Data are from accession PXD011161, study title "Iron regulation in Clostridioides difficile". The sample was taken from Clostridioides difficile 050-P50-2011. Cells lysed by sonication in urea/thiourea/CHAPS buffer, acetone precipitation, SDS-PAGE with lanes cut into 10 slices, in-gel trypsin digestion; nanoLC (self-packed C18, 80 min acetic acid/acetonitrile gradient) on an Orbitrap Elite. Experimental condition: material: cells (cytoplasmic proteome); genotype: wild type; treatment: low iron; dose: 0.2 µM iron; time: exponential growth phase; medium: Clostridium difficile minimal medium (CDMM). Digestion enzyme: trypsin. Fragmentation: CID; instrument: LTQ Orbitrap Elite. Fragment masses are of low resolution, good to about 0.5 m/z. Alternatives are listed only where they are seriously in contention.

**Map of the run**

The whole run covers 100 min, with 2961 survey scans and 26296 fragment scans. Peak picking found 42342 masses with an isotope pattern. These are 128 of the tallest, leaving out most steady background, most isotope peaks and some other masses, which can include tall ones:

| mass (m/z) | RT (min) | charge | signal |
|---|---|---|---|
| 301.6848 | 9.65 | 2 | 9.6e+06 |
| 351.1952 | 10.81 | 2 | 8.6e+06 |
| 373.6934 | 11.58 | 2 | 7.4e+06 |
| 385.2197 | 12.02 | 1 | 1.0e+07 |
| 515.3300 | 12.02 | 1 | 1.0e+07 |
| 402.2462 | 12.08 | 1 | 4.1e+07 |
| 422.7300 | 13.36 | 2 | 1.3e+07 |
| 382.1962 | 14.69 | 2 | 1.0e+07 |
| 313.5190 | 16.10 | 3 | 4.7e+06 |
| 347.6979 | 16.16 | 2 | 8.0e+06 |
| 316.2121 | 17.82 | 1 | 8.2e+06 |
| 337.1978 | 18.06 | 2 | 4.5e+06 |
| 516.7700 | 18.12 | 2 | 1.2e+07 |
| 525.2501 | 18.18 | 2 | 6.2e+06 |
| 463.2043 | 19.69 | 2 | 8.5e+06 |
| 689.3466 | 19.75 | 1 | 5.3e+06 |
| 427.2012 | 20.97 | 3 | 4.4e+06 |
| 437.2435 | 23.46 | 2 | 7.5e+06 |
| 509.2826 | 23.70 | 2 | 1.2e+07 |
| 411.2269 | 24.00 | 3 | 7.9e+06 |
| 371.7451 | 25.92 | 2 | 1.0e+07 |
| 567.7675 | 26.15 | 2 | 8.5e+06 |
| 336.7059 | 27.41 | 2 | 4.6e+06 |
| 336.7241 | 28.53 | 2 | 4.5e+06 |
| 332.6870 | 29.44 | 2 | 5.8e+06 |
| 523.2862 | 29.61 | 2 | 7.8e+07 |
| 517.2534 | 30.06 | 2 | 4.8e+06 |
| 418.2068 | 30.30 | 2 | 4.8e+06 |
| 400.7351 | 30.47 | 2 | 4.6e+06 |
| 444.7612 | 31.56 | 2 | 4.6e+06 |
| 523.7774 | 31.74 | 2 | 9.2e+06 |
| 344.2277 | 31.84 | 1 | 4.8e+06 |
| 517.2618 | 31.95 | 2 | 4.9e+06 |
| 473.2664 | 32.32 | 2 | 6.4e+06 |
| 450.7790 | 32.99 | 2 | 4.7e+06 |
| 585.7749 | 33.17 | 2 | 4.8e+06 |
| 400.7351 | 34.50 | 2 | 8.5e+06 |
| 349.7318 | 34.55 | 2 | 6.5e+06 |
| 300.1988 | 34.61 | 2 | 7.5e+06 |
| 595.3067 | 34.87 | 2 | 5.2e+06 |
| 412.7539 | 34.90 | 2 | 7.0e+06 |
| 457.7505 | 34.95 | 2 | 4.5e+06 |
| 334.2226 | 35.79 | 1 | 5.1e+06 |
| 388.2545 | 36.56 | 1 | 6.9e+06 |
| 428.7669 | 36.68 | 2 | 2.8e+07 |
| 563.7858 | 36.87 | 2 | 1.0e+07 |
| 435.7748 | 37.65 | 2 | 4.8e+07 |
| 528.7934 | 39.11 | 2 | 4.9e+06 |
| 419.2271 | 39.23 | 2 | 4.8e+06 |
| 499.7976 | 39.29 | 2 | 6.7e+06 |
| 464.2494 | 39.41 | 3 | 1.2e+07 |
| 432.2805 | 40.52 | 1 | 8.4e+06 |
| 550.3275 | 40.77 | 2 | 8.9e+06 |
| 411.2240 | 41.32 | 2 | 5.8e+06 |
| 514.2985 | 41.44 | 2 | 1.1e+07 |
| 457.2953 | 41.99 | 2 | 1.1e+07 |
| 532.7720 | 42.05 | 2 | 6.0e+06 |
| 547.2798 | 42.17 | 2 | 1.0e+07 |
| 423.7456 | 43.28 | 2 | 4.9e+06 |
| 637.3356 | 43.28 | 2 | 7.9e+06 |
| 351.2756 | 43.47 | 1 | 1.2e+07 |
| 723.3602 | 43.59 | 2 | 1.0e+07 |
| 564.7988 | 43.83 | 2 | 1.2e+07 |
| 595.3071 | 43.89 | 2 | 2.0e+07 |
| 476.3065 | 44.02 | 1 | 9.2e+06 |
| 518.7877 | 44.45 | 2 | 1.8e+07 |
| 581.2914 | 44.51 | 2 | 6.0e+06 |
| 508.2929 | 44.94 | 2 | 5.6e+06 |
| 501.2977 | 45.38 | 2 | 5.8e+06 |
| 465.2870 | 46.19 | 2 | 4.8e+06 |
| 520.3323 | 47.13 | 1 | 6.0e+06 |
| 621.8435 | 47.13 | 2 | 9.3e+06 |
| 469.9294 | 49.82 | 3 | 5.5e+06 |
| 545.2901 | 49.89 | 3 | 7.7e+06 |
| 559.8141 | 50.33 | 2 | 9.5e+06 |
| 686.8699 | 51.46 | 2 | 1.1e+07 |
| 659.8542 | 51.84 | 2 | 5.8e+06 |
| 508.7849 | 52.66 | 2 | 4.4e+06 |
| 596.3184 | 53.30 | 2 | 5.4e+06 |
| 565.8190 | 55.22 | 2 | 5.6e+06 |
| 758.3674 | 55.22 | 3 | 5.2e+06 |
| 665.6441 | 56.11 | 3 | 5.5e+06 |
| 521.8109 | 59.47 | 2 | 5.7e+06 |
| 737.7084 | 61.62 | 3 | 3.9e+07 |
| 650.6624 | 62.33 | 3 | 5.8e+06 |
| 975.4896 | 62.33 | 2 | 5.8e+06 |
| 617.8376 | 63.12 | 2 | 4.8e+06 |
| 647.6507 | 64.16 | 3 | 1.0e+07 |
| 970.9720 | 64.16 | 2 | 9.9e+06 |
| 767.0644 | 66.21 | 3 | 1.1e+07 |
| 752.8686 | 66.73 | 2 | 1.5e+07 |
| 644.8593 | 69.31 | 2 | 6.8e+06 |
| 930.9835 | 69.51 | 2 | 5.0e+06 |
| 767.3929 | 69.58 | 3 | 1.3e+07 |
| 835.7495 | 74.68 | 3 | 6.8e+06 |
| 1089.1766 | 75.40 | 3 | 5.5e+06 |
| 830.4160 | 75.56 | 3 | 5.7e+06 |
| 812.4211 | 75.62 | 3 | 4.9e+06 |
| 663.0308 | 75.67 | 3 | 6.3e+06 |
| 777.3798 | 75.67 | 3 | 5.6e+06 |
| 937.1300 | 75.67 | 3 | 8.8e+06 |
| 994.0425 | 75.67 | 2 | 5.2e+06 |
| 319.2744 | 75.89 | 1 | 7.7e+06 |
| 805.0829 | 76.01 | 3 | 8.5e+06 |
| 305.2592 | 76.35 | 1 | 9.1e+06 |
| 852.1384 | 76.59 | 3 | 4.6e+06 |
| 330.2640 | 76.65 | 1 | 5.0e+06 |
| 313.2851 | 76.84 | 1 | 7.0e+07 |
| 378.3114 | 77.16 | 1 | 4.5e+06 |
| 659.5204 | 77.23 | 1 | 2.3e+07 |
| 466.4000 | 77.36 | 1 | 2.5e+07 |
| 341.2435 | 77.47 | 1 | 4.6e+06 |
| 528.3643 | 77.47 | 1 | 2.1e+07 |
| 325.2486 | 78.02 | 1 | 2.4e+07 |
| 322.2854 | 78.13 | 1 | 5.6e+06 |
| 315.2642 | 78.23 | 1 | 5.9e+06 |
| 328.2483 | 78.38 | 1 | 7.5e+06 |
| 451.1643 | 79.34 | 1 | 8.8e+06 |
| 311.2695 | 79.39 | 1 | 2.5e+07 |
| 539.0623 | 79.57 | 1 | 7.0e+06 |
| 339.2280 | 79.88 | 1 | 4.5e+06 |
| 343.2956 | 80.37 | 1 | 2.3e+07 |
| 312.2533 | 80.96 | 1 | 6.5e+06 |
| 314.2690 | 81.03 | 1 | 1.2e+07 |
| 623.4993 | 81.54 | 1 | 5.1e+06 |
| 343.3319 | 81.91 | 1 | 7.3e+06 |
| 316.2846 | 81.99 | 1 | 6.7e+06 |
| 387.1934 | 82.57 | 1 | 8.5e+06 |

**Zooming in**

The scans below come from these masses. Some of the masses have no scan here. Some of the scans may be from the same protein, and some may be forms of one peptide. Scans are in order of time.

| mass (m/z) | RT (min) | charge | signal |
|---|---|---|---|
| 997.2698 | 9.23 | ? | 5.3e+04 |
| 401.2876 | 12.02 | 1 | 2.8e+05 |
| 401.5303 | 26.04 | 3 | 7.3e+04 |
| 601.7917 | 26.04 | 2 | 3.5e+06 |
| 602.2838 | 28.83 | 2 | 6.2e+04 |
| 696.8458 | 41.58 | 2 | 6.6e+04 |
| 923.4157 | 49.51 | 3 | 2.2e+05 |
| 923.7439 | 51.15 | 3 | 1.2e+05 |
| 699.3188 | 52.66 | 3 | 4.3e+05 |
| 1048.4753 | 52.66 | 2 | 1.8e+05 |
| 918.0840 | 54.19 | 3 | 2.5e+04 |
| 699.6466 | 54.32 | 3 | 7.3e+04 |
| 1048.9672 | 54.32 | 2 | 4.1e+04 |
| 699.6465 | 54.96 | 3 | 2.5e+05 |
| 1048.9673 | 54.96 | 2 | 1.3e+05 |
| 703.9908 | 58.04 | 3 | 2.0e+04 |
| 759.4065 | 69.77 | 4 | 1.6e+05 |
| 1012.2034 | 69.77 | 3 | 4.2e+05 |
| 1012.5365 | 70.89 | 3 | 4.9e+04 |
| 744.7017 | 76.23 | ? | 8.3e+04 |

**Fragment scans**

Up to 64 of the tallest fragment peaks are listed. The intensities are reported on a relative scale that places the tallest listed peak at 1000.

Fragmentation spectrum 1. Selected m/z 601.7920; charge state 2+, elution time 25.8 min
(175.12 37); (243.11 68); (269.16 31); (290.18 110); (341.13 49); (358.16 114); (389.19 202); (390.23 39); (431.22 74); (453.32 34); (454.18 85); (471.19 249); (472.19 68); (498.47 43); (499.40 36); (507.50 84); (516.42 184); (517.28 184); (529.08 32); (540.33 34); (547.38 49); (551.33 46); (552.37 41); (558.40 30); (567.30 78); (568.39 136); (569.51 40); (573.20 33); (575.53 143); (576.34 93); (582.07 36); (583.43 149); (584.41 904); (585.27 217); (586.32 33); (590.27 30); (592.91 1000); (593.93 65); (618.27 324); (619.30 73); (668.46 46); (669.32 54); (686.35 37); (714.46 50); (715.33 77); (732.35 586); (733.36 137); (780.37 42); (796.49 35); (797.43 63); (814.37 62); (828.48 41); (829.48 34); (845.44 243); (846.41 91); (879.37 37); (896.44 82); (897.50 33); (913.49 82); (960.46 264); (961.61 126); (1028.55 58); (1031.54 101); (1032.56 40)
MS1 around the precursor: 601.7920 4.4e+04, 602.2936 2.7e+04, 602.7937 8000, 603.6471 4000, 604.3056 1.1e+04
Peaks accounted for: {"175.12": "y1", "290.18": "y2", "389.19": "y3", "517.28": "y4", "618.27": "y5", "732.35": "y6", "845.44": "y7", "960.46": "y8", "1031.54": "y9", "516.42": "y9++", "243.11": "b3", "358.16": "b4", "471.19": "b5", "585.27": "b6", "686.35": "b7", "814.37": "b8", "913.49": "b9", "1028.55": "b10", "715.33": "y6-NH3", "828.48": "y7-NH3", "507.50": "y9-H2O++", "341.13": "b4-NH3", "453.32": "b5-H2O", "454.18": "b5-NH3", "567.30": "b6-H2O", "669.32": "b7-NH3", "796.49": "b8-H2O", "797.43": "b8-NH3", "896.44": "b9-NH3", "592.91": "precursor-H2O++", "390.23": "y3 13C", "472.19": "b5 13C", "586.32": "b6 13C", "619.30": "y5 13C", "733.36": "y6 13C", "846.41": "y7 13C", "897.50": "b9-NH3 13C", "961.61": "y8 13C", "1032.56": "y9 13C"}
Hits: {"GNADLNTQVDR": 0.99}
Source protein: Calcium-binding adhesion protein (CD630_27970, Q183N3)

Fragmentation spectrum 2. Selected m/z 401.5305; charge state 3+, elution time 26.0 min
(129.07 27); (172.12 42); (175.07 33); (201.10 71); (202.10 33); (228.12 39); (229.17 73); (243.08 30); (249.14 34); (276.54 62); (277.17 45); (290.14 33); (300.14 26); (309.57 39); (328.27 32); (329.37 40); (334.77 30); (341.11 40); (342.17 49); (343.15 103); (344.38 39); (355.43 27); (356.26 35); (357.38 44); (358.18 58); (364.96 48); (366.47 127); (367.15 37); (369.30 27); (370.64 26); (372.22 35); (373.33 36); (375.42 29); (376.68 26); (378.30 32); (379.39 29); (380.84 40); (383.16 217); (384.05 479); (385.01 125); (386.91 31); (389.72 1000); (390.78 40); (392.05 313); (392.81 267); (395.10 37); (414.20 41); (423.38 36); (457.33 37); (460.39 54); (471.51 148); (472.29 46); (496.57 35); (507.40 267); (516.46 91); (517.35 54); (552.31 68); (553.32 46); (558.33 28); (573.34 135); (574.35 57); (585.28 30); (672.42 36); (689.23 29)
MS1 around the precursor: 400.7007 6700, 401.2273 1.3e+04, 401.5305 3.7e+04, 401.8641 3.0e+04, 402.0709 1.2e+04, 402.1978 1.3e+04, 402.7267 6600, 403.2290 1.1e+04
The same neutral mass as scan 1, in a different charge state and at about the same time. The peaks in common include scan 1's b3, b4, b6, y2 and y9++.
Peaks accounted for: {"290.14": "y2", "366.47": "y6++", "516.46": "y9++", "573.34": "y10++", "172.12": "b2", "243.08": "b3", "358.18": "b4", "585.28": "b6", "507.40": "y9-H2O++"}
Hits: {"GNADLNTQVDR": 0.99}
Source protein: Calcium-binding adhesion protein (CD630_27970, Q183N3)

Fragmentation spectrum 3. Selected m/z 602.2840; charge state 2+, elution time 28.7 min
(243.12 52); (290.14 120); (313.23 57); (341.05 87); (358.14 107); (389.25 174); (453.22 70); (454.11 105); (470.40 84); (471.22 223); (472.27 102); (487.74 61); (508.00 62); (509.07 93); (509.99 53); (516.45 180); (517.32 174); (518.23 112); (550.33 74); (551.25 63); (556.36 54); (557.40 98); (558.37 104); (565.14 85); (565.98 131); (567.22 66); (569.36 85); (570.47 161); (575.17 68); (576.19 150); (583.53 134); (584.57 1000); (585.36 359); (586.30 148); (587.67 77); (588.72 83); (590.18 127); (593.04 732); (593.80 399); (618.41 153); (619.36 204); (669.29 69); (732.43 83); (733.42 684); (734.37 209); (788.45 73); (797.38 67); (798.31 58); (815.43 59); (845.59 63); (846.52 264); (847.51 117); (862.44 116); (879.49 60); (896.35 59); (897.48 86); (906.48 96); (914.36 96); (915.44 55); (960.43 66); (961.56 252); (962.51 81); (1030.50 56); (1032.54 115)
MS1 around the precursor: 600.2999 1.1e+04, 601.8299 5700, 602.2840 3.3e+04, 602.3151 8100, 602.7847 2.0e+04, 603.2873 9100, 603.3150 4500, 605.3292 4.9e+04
Against scan 2, this peptide measures about 0.98 Da heavier. Recurring here: scan 2's b3, b4 and y2.
Peaks accounted for: {"290.14": "y2", "389.25": "y3", "517.32": "y4", "618.41": "y5", "733.42": "y6", "846.52": "y7", "961.56": "y8", "1032.54": "y9", "243.12": "b3", "358.14": "b4", "471.22": "b5", "815.43": "b8", "914.36": "b9", "453.22": "b5-H2O", "569.36": "b6-NH3", "669.29": "b7-H2O", "797.38": "b8-H2O", "897.48": "b9-NH3", "593.04": "precursor-H2O++", "734.37": "y6 13C", "847.51": "y7 13C", "915.44": "b9 13C", "962.51": "y8 13C"}
Hits: {"GNADLN(deam)TQVDR": 0.90, "GNADLNTQ(deam)VDR": 0.05}
These differ only in where the modification sits.
Source protein: Calcium-binding adhesion protein (CD630_27970, Q183N3)

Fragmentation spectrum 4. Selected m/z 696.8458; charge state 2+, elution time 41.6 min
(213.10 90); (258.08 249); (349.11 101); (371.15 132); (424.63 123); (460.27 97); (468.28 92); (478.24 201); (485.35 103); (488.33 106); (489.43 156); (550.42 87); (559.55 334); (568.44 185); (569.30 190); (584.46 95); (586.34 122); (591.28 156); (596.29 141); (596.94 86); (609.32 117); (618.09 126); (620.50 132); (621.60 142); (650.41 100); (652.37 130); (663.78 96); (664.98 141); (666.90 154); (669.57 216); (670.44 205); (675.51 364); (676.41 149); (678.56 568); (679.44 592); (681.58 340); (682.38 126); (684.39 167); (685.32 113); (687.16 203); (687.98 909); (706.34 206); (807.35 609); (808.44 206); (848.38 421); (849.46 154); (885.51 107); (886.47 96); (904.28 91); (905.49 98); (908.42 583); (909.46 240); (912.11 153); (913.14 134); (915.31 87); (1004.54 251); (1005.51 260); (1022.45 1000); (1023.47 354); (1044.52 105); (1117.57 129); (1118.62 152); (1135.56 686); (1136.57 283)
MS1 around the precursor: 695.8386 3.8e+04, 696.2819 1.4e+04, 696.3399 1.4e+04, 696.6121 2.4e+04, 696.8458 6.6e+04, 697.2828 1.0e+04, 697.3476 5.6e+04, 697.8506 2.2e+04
Peaks accounted for: {"349.11": "y3", "478.24": "y4", "591.28": "y5", "706.34": "y6", "807.35": "y7", "908.42": "y8", "1022.45": "y9", "1135.56": "y10", "258.08": "b3", "371.15": "b4", "485.35": "b5", "586.34": "b6", "1044.52": "b10", "1117.57": "y10-H2O", "468.28": "b5-NH3", "569.30": "b6-NH3", "568.44": "y10++ or b6-H2O", "687.98": "precursor-H2O++", "808.44": "y7 13C", "909.46": "y8 13C", "1023.47": "y9 13C", "1136.57": "y10 13C"}
Hits: {"TGVLNTTDIESDK": 0.99}
Source protein: Calcium-binding adhesion protein (CD630_27970, Q183N3)

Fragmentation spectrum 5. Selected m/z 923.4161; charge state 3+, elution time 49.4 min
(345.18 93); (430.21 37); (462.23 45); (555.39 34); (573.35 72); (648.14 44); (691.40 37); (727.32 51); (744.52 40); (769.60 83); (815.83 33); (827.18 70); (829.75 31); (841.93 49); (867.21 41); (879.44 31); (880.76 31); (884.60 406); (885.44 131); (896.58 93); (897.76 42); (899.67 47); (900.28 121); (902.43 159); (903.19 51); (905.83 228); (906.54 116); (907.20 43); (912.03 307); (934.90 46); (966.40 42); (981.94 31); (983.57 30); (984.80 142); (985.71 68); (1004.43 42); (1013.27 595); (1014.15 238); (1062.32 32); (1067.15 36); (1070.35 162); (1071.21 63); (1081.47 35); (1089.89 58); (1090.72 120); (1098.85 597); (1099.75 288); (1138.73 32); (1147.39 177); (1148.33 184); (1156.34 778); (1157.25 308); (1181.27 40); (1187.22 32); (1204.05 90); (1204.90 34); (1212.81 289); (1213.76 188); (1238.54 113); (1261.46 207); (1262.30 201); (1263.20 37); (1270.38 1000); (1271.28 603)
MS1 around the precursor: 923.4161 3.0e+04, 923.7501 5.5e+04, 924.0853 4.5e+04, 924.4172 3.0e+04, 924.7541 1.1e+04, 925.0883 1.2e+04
Peaks accounted for: {"462.23": "y4", "691.40": "y6", "769.60": "y13++", "827.18": "y14++", "884.60": "y15++", "984.80": "y17++", "1013.27": "y18++", "1070.35": "y19++", "1098.85": "y20++", "1156.34": "y21++", "1212.81": "y22++", "1270.38": "y23++", "345.18": "b3", "573.35": "b5", "902.43": "b9"}
Hits: {"TQDLDGNGTVDDNEFNLTKNDM(ox)APK": 0.99}
Source protein: Calcium-binding adhesion protein (CD630_27970, Q183N3)

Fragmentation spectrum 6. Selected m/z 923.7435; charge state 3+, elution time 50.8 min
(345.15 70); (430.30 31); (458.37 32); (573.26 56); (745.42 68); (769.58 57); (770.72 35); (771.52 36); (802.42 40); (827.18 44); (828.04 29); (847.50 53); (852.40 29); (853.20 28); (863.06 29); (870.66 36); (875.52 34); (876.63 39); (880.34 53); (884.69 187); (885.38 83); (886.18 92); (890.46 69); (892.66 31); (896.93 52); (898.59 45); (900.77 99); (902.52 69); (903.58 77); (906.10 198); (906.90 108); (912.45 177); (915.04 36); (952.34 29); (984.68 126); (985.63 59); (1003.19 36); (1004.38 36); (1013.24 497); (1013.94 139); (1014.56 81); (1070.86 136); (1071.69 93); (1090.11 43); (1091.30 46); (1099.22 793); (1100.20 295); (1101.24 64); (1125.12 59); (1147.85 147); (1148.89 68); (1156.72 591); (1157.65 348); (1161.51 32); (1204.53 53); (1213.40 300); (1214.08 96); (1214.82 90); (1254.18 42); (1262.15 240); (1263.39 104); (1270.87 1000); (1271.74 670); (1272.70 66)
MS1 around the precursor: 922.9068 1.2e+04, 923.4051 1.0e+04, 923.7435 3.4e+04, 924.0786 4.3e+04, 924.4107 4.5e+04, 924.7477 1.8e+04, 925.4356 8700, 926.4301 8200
Compared with scan 5, this peptide measures about 0.98 Da heavier. The peaks in common include that scan's y13++, y14++, y15++, y17++, y18++, y20++, y21++ and y23++.
Peaks accounted for: {"769.58": "y13++", "827.18": "y14++", "884.69": "y15++", "984.68": "y17++", "1013.24": "y18++", "1070.86": "y19++", "1099.22": "y20++", "1156.72": "y21++", "1213.40": "y22++", "1270.87": "y23++", "345.15": "b3", "458.37": "b4", "573.26": "b5", "745.42": "b7", "902.52": "y8-H2O", "885.38": "b9-H2O"}
Hits: {"TQDLDGN(deam)GTVDDNEFNLTKNDM(ox)APK": 0.95}
Source protein: Calcium-binding adhesion protein (CD630_27970, Q183N3)

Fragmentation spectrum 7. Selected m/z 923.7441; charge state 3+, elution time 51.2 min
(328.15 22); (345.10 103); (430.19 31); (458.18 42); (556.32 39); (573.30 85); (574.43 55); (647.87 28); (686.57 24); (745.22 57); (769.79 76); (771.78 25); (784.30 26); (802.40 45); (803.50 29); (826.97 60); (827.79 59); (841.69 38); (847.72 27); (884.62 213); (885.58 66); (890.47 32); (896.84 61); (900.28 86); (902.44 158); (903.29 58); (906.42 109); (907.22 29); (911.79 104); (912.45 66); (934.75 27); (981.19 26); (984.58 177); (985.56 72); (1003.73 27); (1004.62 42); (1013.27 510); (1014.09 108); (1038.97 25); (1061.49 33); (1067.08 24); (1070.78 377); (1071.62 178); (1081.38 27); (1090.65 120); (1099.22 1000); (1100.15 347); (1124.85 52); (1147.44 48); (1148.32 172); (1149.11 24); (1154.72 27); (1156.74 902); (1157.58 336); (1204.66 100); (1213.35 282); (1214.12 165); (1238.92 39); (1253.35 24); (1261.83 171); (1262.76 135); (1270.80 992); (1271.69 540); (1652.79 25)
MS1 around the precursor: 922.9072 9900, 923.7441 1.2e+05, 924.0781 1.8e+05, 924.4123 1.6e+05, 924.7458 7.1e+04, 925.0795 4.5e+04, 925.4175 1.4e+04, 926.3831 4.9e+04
Same precursor as scan 6 and at about the same time. The peaks in common include scan 6's y15++, y17++, y18++, y19++, y20++, y21++, y22++ and y23++.
Peaks accounted for: {"647.87": "y11++", "1652.79": "y14", "826.97": "y14++", "884.62": "y15++", "984.58": "y17++", "1013.27": "y18++", "1070.78": "y19++", "1099.22": "y20++", "1156.74": "y21++", "1213.35": "y22++", "1270.80": "y23++", "345.10": "b3", "458.18": "b4", "573.30": "b5", "745.22": "b7", "1154.72": "b21++", "902.44": "y8-H2O", "1061.49": "y19-H2O++", "1261.83": "y23-H2O++", "328.15": "b3-NH3", "556.32": "b5-NH3", "784.30": "b8-H2O", "430.19": "a4"}
Hits: {"TQDLDGN(deam)GTVDDNEFNLTKNDM(ox)APK": 0.95}
Source protein: Calcium-binding adhesion protein (CD630_27970, Q183N3)

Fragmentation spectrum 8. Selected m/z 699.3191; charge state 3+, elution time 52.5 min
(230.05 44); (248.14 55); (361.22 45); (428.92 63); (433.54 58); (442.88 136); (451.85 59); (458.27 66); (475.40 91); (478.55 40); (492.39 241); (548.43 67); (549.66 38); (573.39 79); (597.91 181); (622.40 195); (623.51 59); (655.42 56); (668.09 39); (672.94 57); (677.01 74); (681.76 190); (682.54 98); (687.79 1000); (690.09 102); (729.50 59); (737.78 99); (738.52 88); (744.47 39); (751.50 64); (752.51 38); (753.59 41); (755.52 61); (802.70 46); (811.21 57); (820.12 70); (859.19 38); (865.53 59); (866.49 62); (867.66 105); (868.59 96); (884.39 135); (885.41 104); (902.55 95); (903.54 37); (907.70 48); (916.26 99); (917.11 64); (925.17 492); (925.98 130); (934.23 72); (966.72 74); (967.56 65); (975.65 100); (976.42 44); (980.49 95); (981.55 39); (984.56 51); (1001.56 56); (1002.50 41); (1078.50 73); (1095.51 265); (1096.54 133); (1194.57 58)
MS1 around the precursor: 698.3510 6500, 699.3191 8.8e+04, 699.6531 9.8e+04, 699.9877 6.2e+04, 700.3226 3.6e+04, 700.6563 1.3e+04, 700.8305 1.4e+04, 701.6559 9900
Compared with scan 5, the neutral mass is about 672.29 Da lighter. The peaks in common include that scan's b5 and b9. Shifted by that mass, divided by the ion's charge: scan 5's y15++ to 548.43 (y9++ here), y18++ to 677.01 (y12++ here), y21++ to 820.12 (y15++ here), y23++ to 934.23 (y17++ here).
Peaks accounted for: {"248.14": "y2", "361.22": "y3", "475.40": "y4", "622.40": "y5", "751.50": "y6", "865.53": "y7", "980.49": "y8", "1095.51": "y9", "548.43": "y9++", "1194.57": "y10", "597.91": "y10++", "677.01": "y12++", "820.12": "y15++", "934.23": "y17++", "458.27": "b4", "573.39": "b5", "744.47": "b7", "902.55": "b9", "451.85": "b9++", "1001.56": "b10", "737.78": "b14++", "925.17": "b17++", "975.65": "b18++", "1078.50": "y9-NH3", "867.66": "y16-H2O++", "884.39": "b9-H2O", "442.88": "b9-H2O++", "492.39": "b10-H2O++", "623.51": "y5 13C", "752.51": "y6 13C", "903.54": "b9 13C", "981.55": "y8 13C", "1002.50": "b10 13C", "1096.54": "y9 13C"}
Hits: {"TQDLDGNGTVDDNEFNLTK": 0.99}
Source protein: Calcium-binding adhesion protein (CD630_27970, Q183N3)

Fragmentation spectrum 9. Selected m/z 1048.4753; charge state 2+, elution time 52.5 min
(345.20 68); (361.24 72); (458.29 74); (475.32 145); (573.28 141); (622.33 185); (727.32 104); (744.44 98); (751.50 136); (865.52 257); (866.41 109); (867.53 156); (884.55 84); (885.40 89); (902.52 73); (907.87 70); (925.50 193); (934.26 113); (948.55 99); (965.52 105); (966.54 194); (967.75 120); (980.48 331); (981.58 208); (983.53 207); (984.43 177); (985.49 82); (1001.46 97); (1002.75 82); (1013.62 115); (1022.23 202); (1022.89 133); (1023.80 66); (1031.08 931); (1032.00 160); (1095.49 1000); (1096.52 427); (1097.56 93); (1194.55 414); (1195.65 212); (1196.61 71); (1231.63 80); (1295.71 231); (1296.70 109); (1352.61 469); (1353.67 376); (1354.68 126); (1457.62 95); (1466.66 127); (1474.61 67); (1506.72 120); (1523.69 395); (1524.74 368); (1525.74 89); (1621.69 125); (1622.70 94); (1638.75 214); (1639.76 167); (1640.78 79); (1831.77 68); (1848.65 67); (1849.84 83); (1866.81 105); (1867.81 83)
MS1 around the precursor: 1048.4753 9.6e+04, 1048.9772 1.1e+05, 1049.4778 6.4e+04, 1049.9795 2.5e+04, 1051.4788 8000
Same neutral mass as scan 8, in a different charge state and at about the same time. Shared peaks include that scan's y4, y5, y6, y7, y8, y9, y10 and y17++.
Peaks accounted for: {"361.24": "y3", "475.32": "y4", "622.33": "y5", "751.50": "y6", "865.52": "y7", "980.48": "y8", "1095.49": "y9", "1194.55": "y10", "1295.71": "y11", "1352.61": "y12", "1466.66": "y13", "1523.69": "y14", "1638.75": "y15", "1866.81": "y17", "934.26": "y17++", "345.20": "b3", "573.28": "b5", "744.44": "b7", "902.52": "b9", "1001.46": "b10", "1231.63": "b12", "1474.61": "b14", "1621.69": "b15", "1848.65": "b17", "1506.72": "y14-NH3", "867.53": "y16-H2O++", "1849.84": "y17-NH3", "727.32": "b7-NH3", "885.40": "b9-NH3", "983.53": "b10-H2O", "1457.62": "b14-NH3", "1831.77": "b17-NH3", "866.41": "y7 13C", "981.58": "y8 13C", "1096.52": "y9 13C", "1195.65": "y10 13C", "1296.70": "y11 13C", "1353.67": "y12 13C", "1524.74": "y14 13C", "1622.70": "b15 13C", "1639.76": "y15 13C", "1867.81": "y17 13C"}
Hits: {"TQDLDGNGTVDDNEFNLTK": 0.99}
Source protein: Calcium-binding adhesion protein (CD630_27970, Q183N3)

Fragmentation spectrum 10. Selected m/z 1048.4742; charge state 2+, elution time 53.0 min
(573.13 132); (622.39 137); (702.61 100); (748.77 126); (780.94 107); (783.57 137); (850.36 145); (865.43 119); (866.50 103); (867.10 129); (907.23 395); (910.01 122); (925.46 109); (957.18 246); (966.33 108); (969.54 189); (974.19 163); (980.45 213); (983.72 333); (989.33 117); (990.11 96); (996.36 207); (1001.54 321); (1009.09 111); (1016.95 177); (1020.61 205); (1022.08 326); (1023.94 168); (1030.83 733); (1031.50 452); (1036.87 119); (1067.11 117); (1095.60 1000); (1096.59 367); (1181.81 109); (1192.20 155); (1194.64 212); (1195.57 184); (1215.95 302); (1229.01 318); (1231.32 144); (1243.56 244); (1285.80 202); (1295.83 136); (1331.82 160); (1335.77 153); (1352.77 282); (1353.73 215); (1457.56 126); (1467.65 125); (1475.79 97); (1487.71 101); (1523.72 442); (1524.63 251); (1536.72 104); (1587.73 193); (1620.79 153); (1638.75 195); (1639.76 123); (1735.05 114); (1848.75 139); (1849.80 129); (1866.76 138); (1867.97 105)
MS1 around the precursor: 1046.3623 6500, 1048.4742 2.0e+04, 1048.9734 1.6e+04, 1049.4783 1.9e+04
Same neutral mass as scan 8, in a different charge state and at about the same time. Recurring here: scan 8's b10, y5, y7, y8, y9 and y10.
Peaks accounted for: {"622.39": "y5", "865.43": "y7", "980.45": "y8", "1095.60": "y9", "1194.64": "y10", "1352.77": "y12", "1523.72": "y14", "1638.75": "y15", "1866.76": "y17", "1001.54": "b10", "1620.79": "y15-H2O", "1457.56": "b14-NH3", "1096.59": "y9 13C", "1195.57": "y10 13C", "1353.73": "y12 13C", "1524.63": "y14 13C", "1639.76": "y15 13C"}
Hits: {"TQDLDGNGTVDDNEFNLTK": 0.99}
Source protein: Calcium-binding adhesion protein (CD630_27970, Q183N3)

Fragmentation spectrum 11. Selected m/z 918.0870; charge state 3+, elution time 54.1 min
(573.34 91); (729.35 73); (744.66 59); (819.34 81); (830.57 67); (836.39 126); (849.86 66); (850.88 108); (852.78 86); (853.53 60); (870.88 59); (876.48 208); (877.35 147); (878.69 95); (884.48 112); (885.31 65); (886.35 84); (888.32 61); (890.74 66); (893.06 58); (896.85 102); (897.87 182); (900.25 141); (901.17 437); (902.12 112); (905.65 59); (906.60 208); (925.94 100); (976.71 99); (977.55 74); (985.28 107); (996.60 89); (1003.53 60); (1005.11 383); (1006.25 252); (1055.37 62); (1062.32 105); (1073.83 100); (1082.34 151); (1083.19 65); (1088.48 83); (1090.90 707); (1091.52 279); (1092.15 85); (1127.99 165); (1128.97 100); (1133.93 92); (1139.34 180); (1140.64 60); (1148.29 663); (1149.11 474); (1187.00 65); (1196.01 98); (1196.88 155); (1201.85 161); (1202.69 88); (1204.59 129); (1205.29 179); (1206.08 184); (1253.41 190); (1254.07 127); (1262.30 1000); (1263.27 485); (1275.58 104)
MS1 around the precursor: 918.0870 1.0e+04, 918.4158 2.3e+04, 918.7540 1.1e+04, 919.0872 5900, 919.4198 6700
Relative to scan 5, this peptide measures about 15.99 Da lighter. The peaks in common include scan 5's b5. Moved by the same mass, divided by the ion's charge: that scan's y14++ to 819.34, y15++ to 876.48, y17++ to 976.71, y18++ to 1005.11, y19++ to 1062.32.
Peaks accounted for: {"819.34": "y14++", "876.48": "y15++", "925.94": "y16++", "976.71": "y17++", "1005.11": "y18++", "1062.32": "y19++", "1090.90": "y20++", "1148.29": "y21++", "1204.59": "y22++", "1262.30": "y23++", "573.34": "b5", "886.35": "y8-H2O"}
Hits: {"TQDLDGNGTVDDNEFNLTKNDMAPK": 0.90}
Source protein: Calcium-binding adhesion protein (CD630_27970, Q183N3)

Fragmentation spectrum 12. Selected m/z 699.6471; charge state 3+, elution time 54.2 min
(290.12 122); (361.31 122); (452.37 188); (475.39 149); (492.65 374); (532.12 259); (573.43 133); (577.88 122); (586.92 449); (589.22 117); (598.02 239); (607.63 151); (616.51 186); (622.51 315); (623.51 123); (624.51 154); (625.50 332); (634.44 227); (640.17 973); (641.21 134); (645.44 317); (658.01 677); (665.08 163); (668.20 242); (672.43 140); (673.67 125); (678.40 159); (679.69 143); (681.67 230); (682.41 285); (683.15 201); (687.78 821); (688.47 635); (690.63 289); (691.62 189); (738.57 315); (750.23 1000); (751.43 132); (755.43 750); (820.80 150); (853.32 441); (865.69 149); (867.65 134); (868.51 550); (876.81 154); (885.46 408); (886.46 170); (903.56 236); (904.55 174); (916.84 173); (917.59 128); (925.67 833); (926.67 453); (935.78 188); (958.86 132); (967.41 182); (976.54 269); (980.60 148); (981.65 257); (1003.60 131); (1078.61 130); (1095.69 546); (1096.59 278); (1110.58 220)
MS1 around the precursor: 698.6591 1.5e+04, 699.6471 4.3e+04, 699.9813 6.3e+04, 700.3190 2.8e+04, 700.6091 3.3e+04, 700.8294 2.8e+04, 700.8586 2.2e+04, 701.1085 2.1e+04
Compared with scan 9, this peptide measures about 0.98 Da heavier. Shared peaks include that scan's b5, y3, y4, y5, y8 and y9.
Peaks accounted for: {"361.31": "y3", "475.39": "y4", "622.51": "y5", "980.60": "y8", "1095.69": "y9", "598.02": "y10++", "820.80": "y15++", "876.81": "y16++", "573.43": "b5", "903.56": "b9", "452.37": "b9++", "738.57": "b14++", "925.67": "b17++", "623.51": "y5 13C", "904.55": "b9 13C", "1096.59": "y9 13C"}
Hits: {"TQDLDGN(deam)GTVDDNEFNLTK": 0.90}
Source protein: Calcium-binding adhesion protein (CD630_27970, Q183N3)

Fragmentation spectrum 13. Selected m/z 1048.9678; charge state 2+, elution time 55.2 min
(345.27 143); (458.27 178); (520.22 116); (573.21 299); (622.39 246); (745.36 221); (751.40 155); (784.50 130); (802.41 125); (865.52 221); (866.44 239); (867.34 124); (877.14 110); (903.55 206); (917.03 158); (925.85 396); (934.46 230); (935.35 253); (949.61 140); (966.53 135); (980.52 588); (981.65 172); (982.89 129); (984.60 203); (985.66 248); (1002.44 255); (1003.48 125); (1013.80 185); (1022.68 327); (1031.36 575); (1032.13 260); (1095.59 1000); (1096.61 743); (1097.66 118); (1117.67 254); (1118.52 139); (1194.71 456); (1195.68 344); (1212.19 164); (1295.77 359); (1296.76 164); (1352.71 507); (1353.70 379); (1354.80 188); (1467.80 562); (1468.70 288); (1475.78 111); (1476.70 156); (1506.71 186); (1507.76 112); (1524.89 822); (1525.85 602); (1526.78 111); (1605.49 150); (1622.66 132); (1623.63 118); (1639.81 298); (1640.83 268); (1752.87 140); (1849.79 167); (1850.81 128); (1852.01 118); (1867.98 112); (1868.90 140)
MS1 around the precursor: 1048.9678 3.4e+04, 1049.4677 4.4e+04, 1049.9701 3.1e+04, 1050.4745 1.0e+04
Same neutral mass as scan 12, at another charge. Shared peaks include scan 12's b5, b9, y5, y8, y9 and y16++.
Peaks accounted for: {"622.39": "y5", "751.40": "y6", "865.52": "y7", "980.52": "y8", "1095.59": "y9", "1194.71": "y10", "1295.77": "y11", "1352.71": "y12", "1467.80": "y13", "1524.89": "y14", "1639.81": "y15", "1752.87": "y16", "877.14": "y16++", "1867.98": "y17", "934.46": "y17++", "345.27": "b3", "458.27": "b4", "573.21": "b5", "745.36": "b7", "802.41": "b8", "903.55": "b9", "1002.44": "b10", "1117.67": "b11", "1475.78": "b14", "1622.66": "b15", "1849.79": "b17", "1506.71": "y14-H2O", "784.50": "b8-H2O", "984.60": "b10-H2O", "981.65": "y8 13C", "1003.48": "b10 13C", "1096.61": "y9 13C", "1118.52": "b11 13C", "1195.68": "y10 13C", "1296.76": "y11 13C", "1353.70": "y12 13C", "1468.70": "y13 13C", "1507.76": "y14-H2O 13C", "1525.85": "y14 13C", "1623.63": "b15 13C", "1640.83": "y15 13C", "1850.81": "b17 13C", "1868.90": "y17 13C"}
Hits: {"TQDLDGN(deam)GTVDDNEFNLTK": 0.98}
Source protein: Calcium-binding adhesion protein (CD630_27970, Q183N3)

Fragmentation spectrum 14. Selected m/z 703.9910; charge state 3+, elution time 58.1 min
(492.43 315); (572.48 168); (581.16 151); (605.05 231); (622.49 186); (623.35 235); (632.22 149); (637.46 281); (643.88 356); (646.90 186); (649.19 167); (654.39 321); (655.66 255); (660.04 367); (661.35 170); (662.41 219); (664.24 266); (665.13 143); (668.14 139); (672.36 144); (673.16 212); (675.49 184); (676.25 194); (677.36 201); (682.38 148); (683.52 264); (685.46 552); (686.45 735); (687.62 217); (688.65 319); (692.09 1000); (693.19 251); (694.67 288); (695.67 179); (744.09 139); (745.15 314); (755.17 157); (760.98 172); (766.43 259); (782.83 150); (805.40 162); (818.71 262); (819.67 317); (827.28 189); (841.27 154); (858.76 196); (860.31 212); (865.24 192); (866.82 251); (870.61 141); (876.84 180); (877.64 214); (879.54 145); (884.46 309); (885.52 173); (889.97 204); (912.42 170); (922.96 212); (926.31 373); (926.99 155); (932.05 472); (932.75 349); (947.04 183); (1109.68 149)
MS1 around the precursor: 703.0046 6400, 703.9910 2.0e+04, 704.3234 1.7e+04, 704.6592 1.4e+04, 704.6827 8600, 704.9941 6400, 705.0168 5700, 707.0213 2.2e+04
Peaks accounted for: {"622.49": "y5", "879.54": "y7", "605.05": "y10++", "655.66": "y11++", "745.15": "b14++", "932.05": "b17++", "492.43": "b10-H2O++"}
Hits: {"TQDLDGNGTVDDNE(me)FNLTK": 0.30, "something else": 0.70}
Source protein: Calcium-binding adhesion protein (CD630_27970, Q183N3), if the peptide is right

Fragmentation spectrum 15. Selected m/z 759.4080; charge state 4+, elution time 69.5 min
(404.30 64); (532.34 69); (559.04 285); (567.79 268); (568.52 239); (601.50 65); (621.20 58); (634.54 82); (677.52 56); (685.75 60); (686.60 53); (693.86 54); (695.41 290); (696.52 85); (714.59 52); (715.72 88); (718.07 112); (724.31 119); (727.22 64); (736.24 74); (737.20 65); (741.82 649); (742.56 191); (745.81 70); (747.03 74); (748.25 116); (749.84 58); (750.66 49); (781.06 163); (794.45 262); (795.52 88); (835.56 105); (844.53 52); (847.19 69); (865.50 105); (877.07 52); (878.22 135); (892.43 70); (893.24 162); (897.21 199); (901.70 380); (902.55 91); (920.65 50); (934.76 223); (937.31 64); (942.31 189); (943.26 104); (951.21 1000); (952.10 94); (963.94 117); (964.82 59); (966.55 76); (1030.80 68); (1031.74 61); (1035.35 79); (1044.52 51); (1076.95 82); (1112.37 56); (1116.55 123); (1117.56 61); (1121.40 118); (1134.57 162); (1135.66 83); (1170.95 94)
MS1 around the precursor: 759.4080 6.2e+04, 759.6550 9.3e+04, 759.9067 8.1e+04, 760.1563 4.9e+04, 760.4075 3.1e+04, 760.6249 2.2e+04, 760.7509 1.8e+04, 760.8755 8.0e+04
Peaks accounted for: {"404.30": "y4", "532.34": "y5", "695.41": "y6", "794.45": "y7", "865.50": "y8", "966.55": "y9", "1134.57": "y11", "567.79": "y11++", "1044.52": "b10", "844.53": "b16++", "901.70": "b17++", "951.21": "b18++", "1121.40": "b22++", "1170.95": "b23++", "835.56": "b16-H2O++", "696.52": "y6 13C", "795.52": "y7 13C", "1135.66": "y11 13C"}
Hits: {"TGVLNTTDIESDKVTLNVPATAVYQGISK": 0.90}
Source protein: Calcium-binding adhesion protein (CD630_27970, Q183N3)

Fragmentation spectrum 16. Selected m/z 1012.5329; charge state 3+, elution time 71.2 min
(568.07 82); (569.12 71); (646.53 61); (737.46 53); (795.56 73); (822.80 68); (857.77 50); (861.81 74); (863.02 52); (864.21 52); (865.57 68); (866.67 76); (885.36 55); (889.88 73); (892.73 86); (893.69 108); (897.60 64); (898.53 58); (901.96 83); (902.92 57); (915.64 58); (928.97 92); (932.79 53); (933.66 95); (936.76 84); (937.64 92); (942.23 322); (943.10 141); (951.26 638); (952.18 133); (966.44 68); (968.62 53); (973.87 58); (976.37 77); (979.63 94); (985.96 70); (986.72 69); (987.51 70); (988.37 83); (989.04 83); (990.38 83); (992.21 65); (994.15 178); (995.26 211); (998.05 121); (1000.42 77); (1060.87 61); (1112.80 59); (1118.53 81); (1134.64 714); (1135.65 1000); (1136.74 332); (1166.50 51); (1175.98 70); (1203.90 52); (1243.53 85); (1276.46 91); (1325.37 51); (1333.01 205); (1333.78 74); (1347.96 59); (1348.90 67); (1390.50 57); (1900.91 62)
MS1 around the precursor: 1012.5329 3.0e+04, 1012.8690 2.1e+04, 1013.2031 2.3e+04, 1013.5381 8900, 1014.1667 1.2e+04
Peaks accounted for: {"865.57": "y8", "966.44": "y9", "1134.64": "y11", "568.07": "y11++", "1348.90": "y13", "1276.46": "y24++", "1333.01": "y25++", "915.64": "b9", "737.46": "b14++", "901.96": "b17++", "951.26": "b18++", "987.51": "y19-H2O++", "897.60": "b9-H2O", "1243.53": "b24-H2O++"}
Hits: {"TGVLNTTDIESDKVTLN(deam)VPATAVYQGISK": 0.40, "TGVLNTTDIESDKVTLNVPATAVYQ(deam)GISK": 0.20, "TGVLN(deam)TTDIESDKVTLNVPATAVYQGISK": 0.05, "something else": 0.35}
These differ only in where the modification sits.
Source protein: Calcium-binding adhesion protein (CD630_27970, Q183N3), if the peptide is right

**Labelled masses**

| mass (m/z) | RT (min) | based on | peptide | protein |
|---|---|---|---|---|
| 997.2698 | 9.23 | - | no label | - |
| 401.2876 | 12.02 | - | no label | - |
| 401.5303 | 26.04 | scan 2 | GNADLNTQVDR | Calcium-binding adhesion protein (Q183N3) |
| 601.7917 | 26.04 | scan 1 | GNADLNTQVDR | Calcium-binding adhesion protein (Q183N3) |
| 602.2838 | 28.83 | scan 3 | GNADLN(deam)TQVDR (site uncertain) | Calcium-binding adhesion protein (Q183N3) |
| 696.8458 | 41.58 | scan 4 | TGVLNTTDIESDK | Calcium-binding adhesion protein (Q183N3) |
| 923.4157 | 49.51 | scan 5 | TQDLDGNGTVDDNEFNLTKNDM(ox)APK | Calcium-binding adhesion protein (Q183N3) |
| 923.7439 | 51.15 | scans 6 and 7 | TQDLDGN(deam)GTVDDNEFNLTKNDM(ox)APK | Calcium-binding adhesion protein (Q183N3) |
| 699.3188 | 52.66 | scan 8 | TQDLDGNGTVDDNEFNLTK | Calcium-binding adhesion protein (Q183N3) |
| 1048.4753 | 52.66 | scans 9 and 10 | TQDLDGNGTVDDNEFNLTK | Calcium-binding adhesion protein (Q183N3) |
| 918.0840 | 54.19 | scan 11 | TQDLDGNGTVDDNEFNLTKNDMAPK | Calcium-binding adhesion protein (Q183N3) |
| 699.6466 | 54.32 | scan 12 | TQDLDGN(deam)GTVDDNEFNLTK | Calcium-binding adhesion protein (Q183N3) |
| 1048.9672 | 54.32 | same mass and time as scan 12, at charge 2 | TQDLDGN(deam)GTVDDNEFNLTK | Calcium-binding adhesion protein (Q183N3) |
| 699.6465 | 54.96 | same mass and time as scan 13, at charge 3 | TQDLDGN(deam)GTVDDNEFNLTK | Calcium-binding adhesion protein (Q183N3) |
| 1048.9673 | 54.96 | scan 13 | TQDLDGN(deam)GTVDDNEFNLTK | Calcium-binding adhesion protein (Q183N3) |
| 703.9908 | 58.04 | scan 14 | TQDLDGNGTVDDNE(me)FNLTK (only a guess) | Calcium-binding adhesion protein (Q183N3), if the peptide is right |
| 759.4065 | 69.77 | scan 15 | TGVLNTTDIESDKVTLNVPATAVYQGISK | Calcium-binding adhesion protein (Q183N3) |
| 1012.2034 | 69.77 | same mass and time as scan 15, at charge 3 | TGVLNTTDIESDKVTLNVPATAVYQGISK | Calcium-binding adhesion protein (Q183N3) |
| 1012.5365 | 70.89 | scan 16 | TGVLNTTDIESDKVTLN(deam)VPATAVYQGISK (only a guess) | Calcium-binding adhesion protein (Q183N3), if the peptide is right |
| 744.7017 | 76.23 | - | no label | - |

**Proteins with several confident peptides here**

- Scans 1, 2, 3, 4, 5, 6, 7, 8, 9, 10, 11, 12, 13 and 15: 5 peptides of Calcium-binding adhesion protein (CD630_27970, Q183N3). These scans cover residues 1152-1191 and 1215-1239 of its 1987 residues. Scans 14 and 16 may belong here too.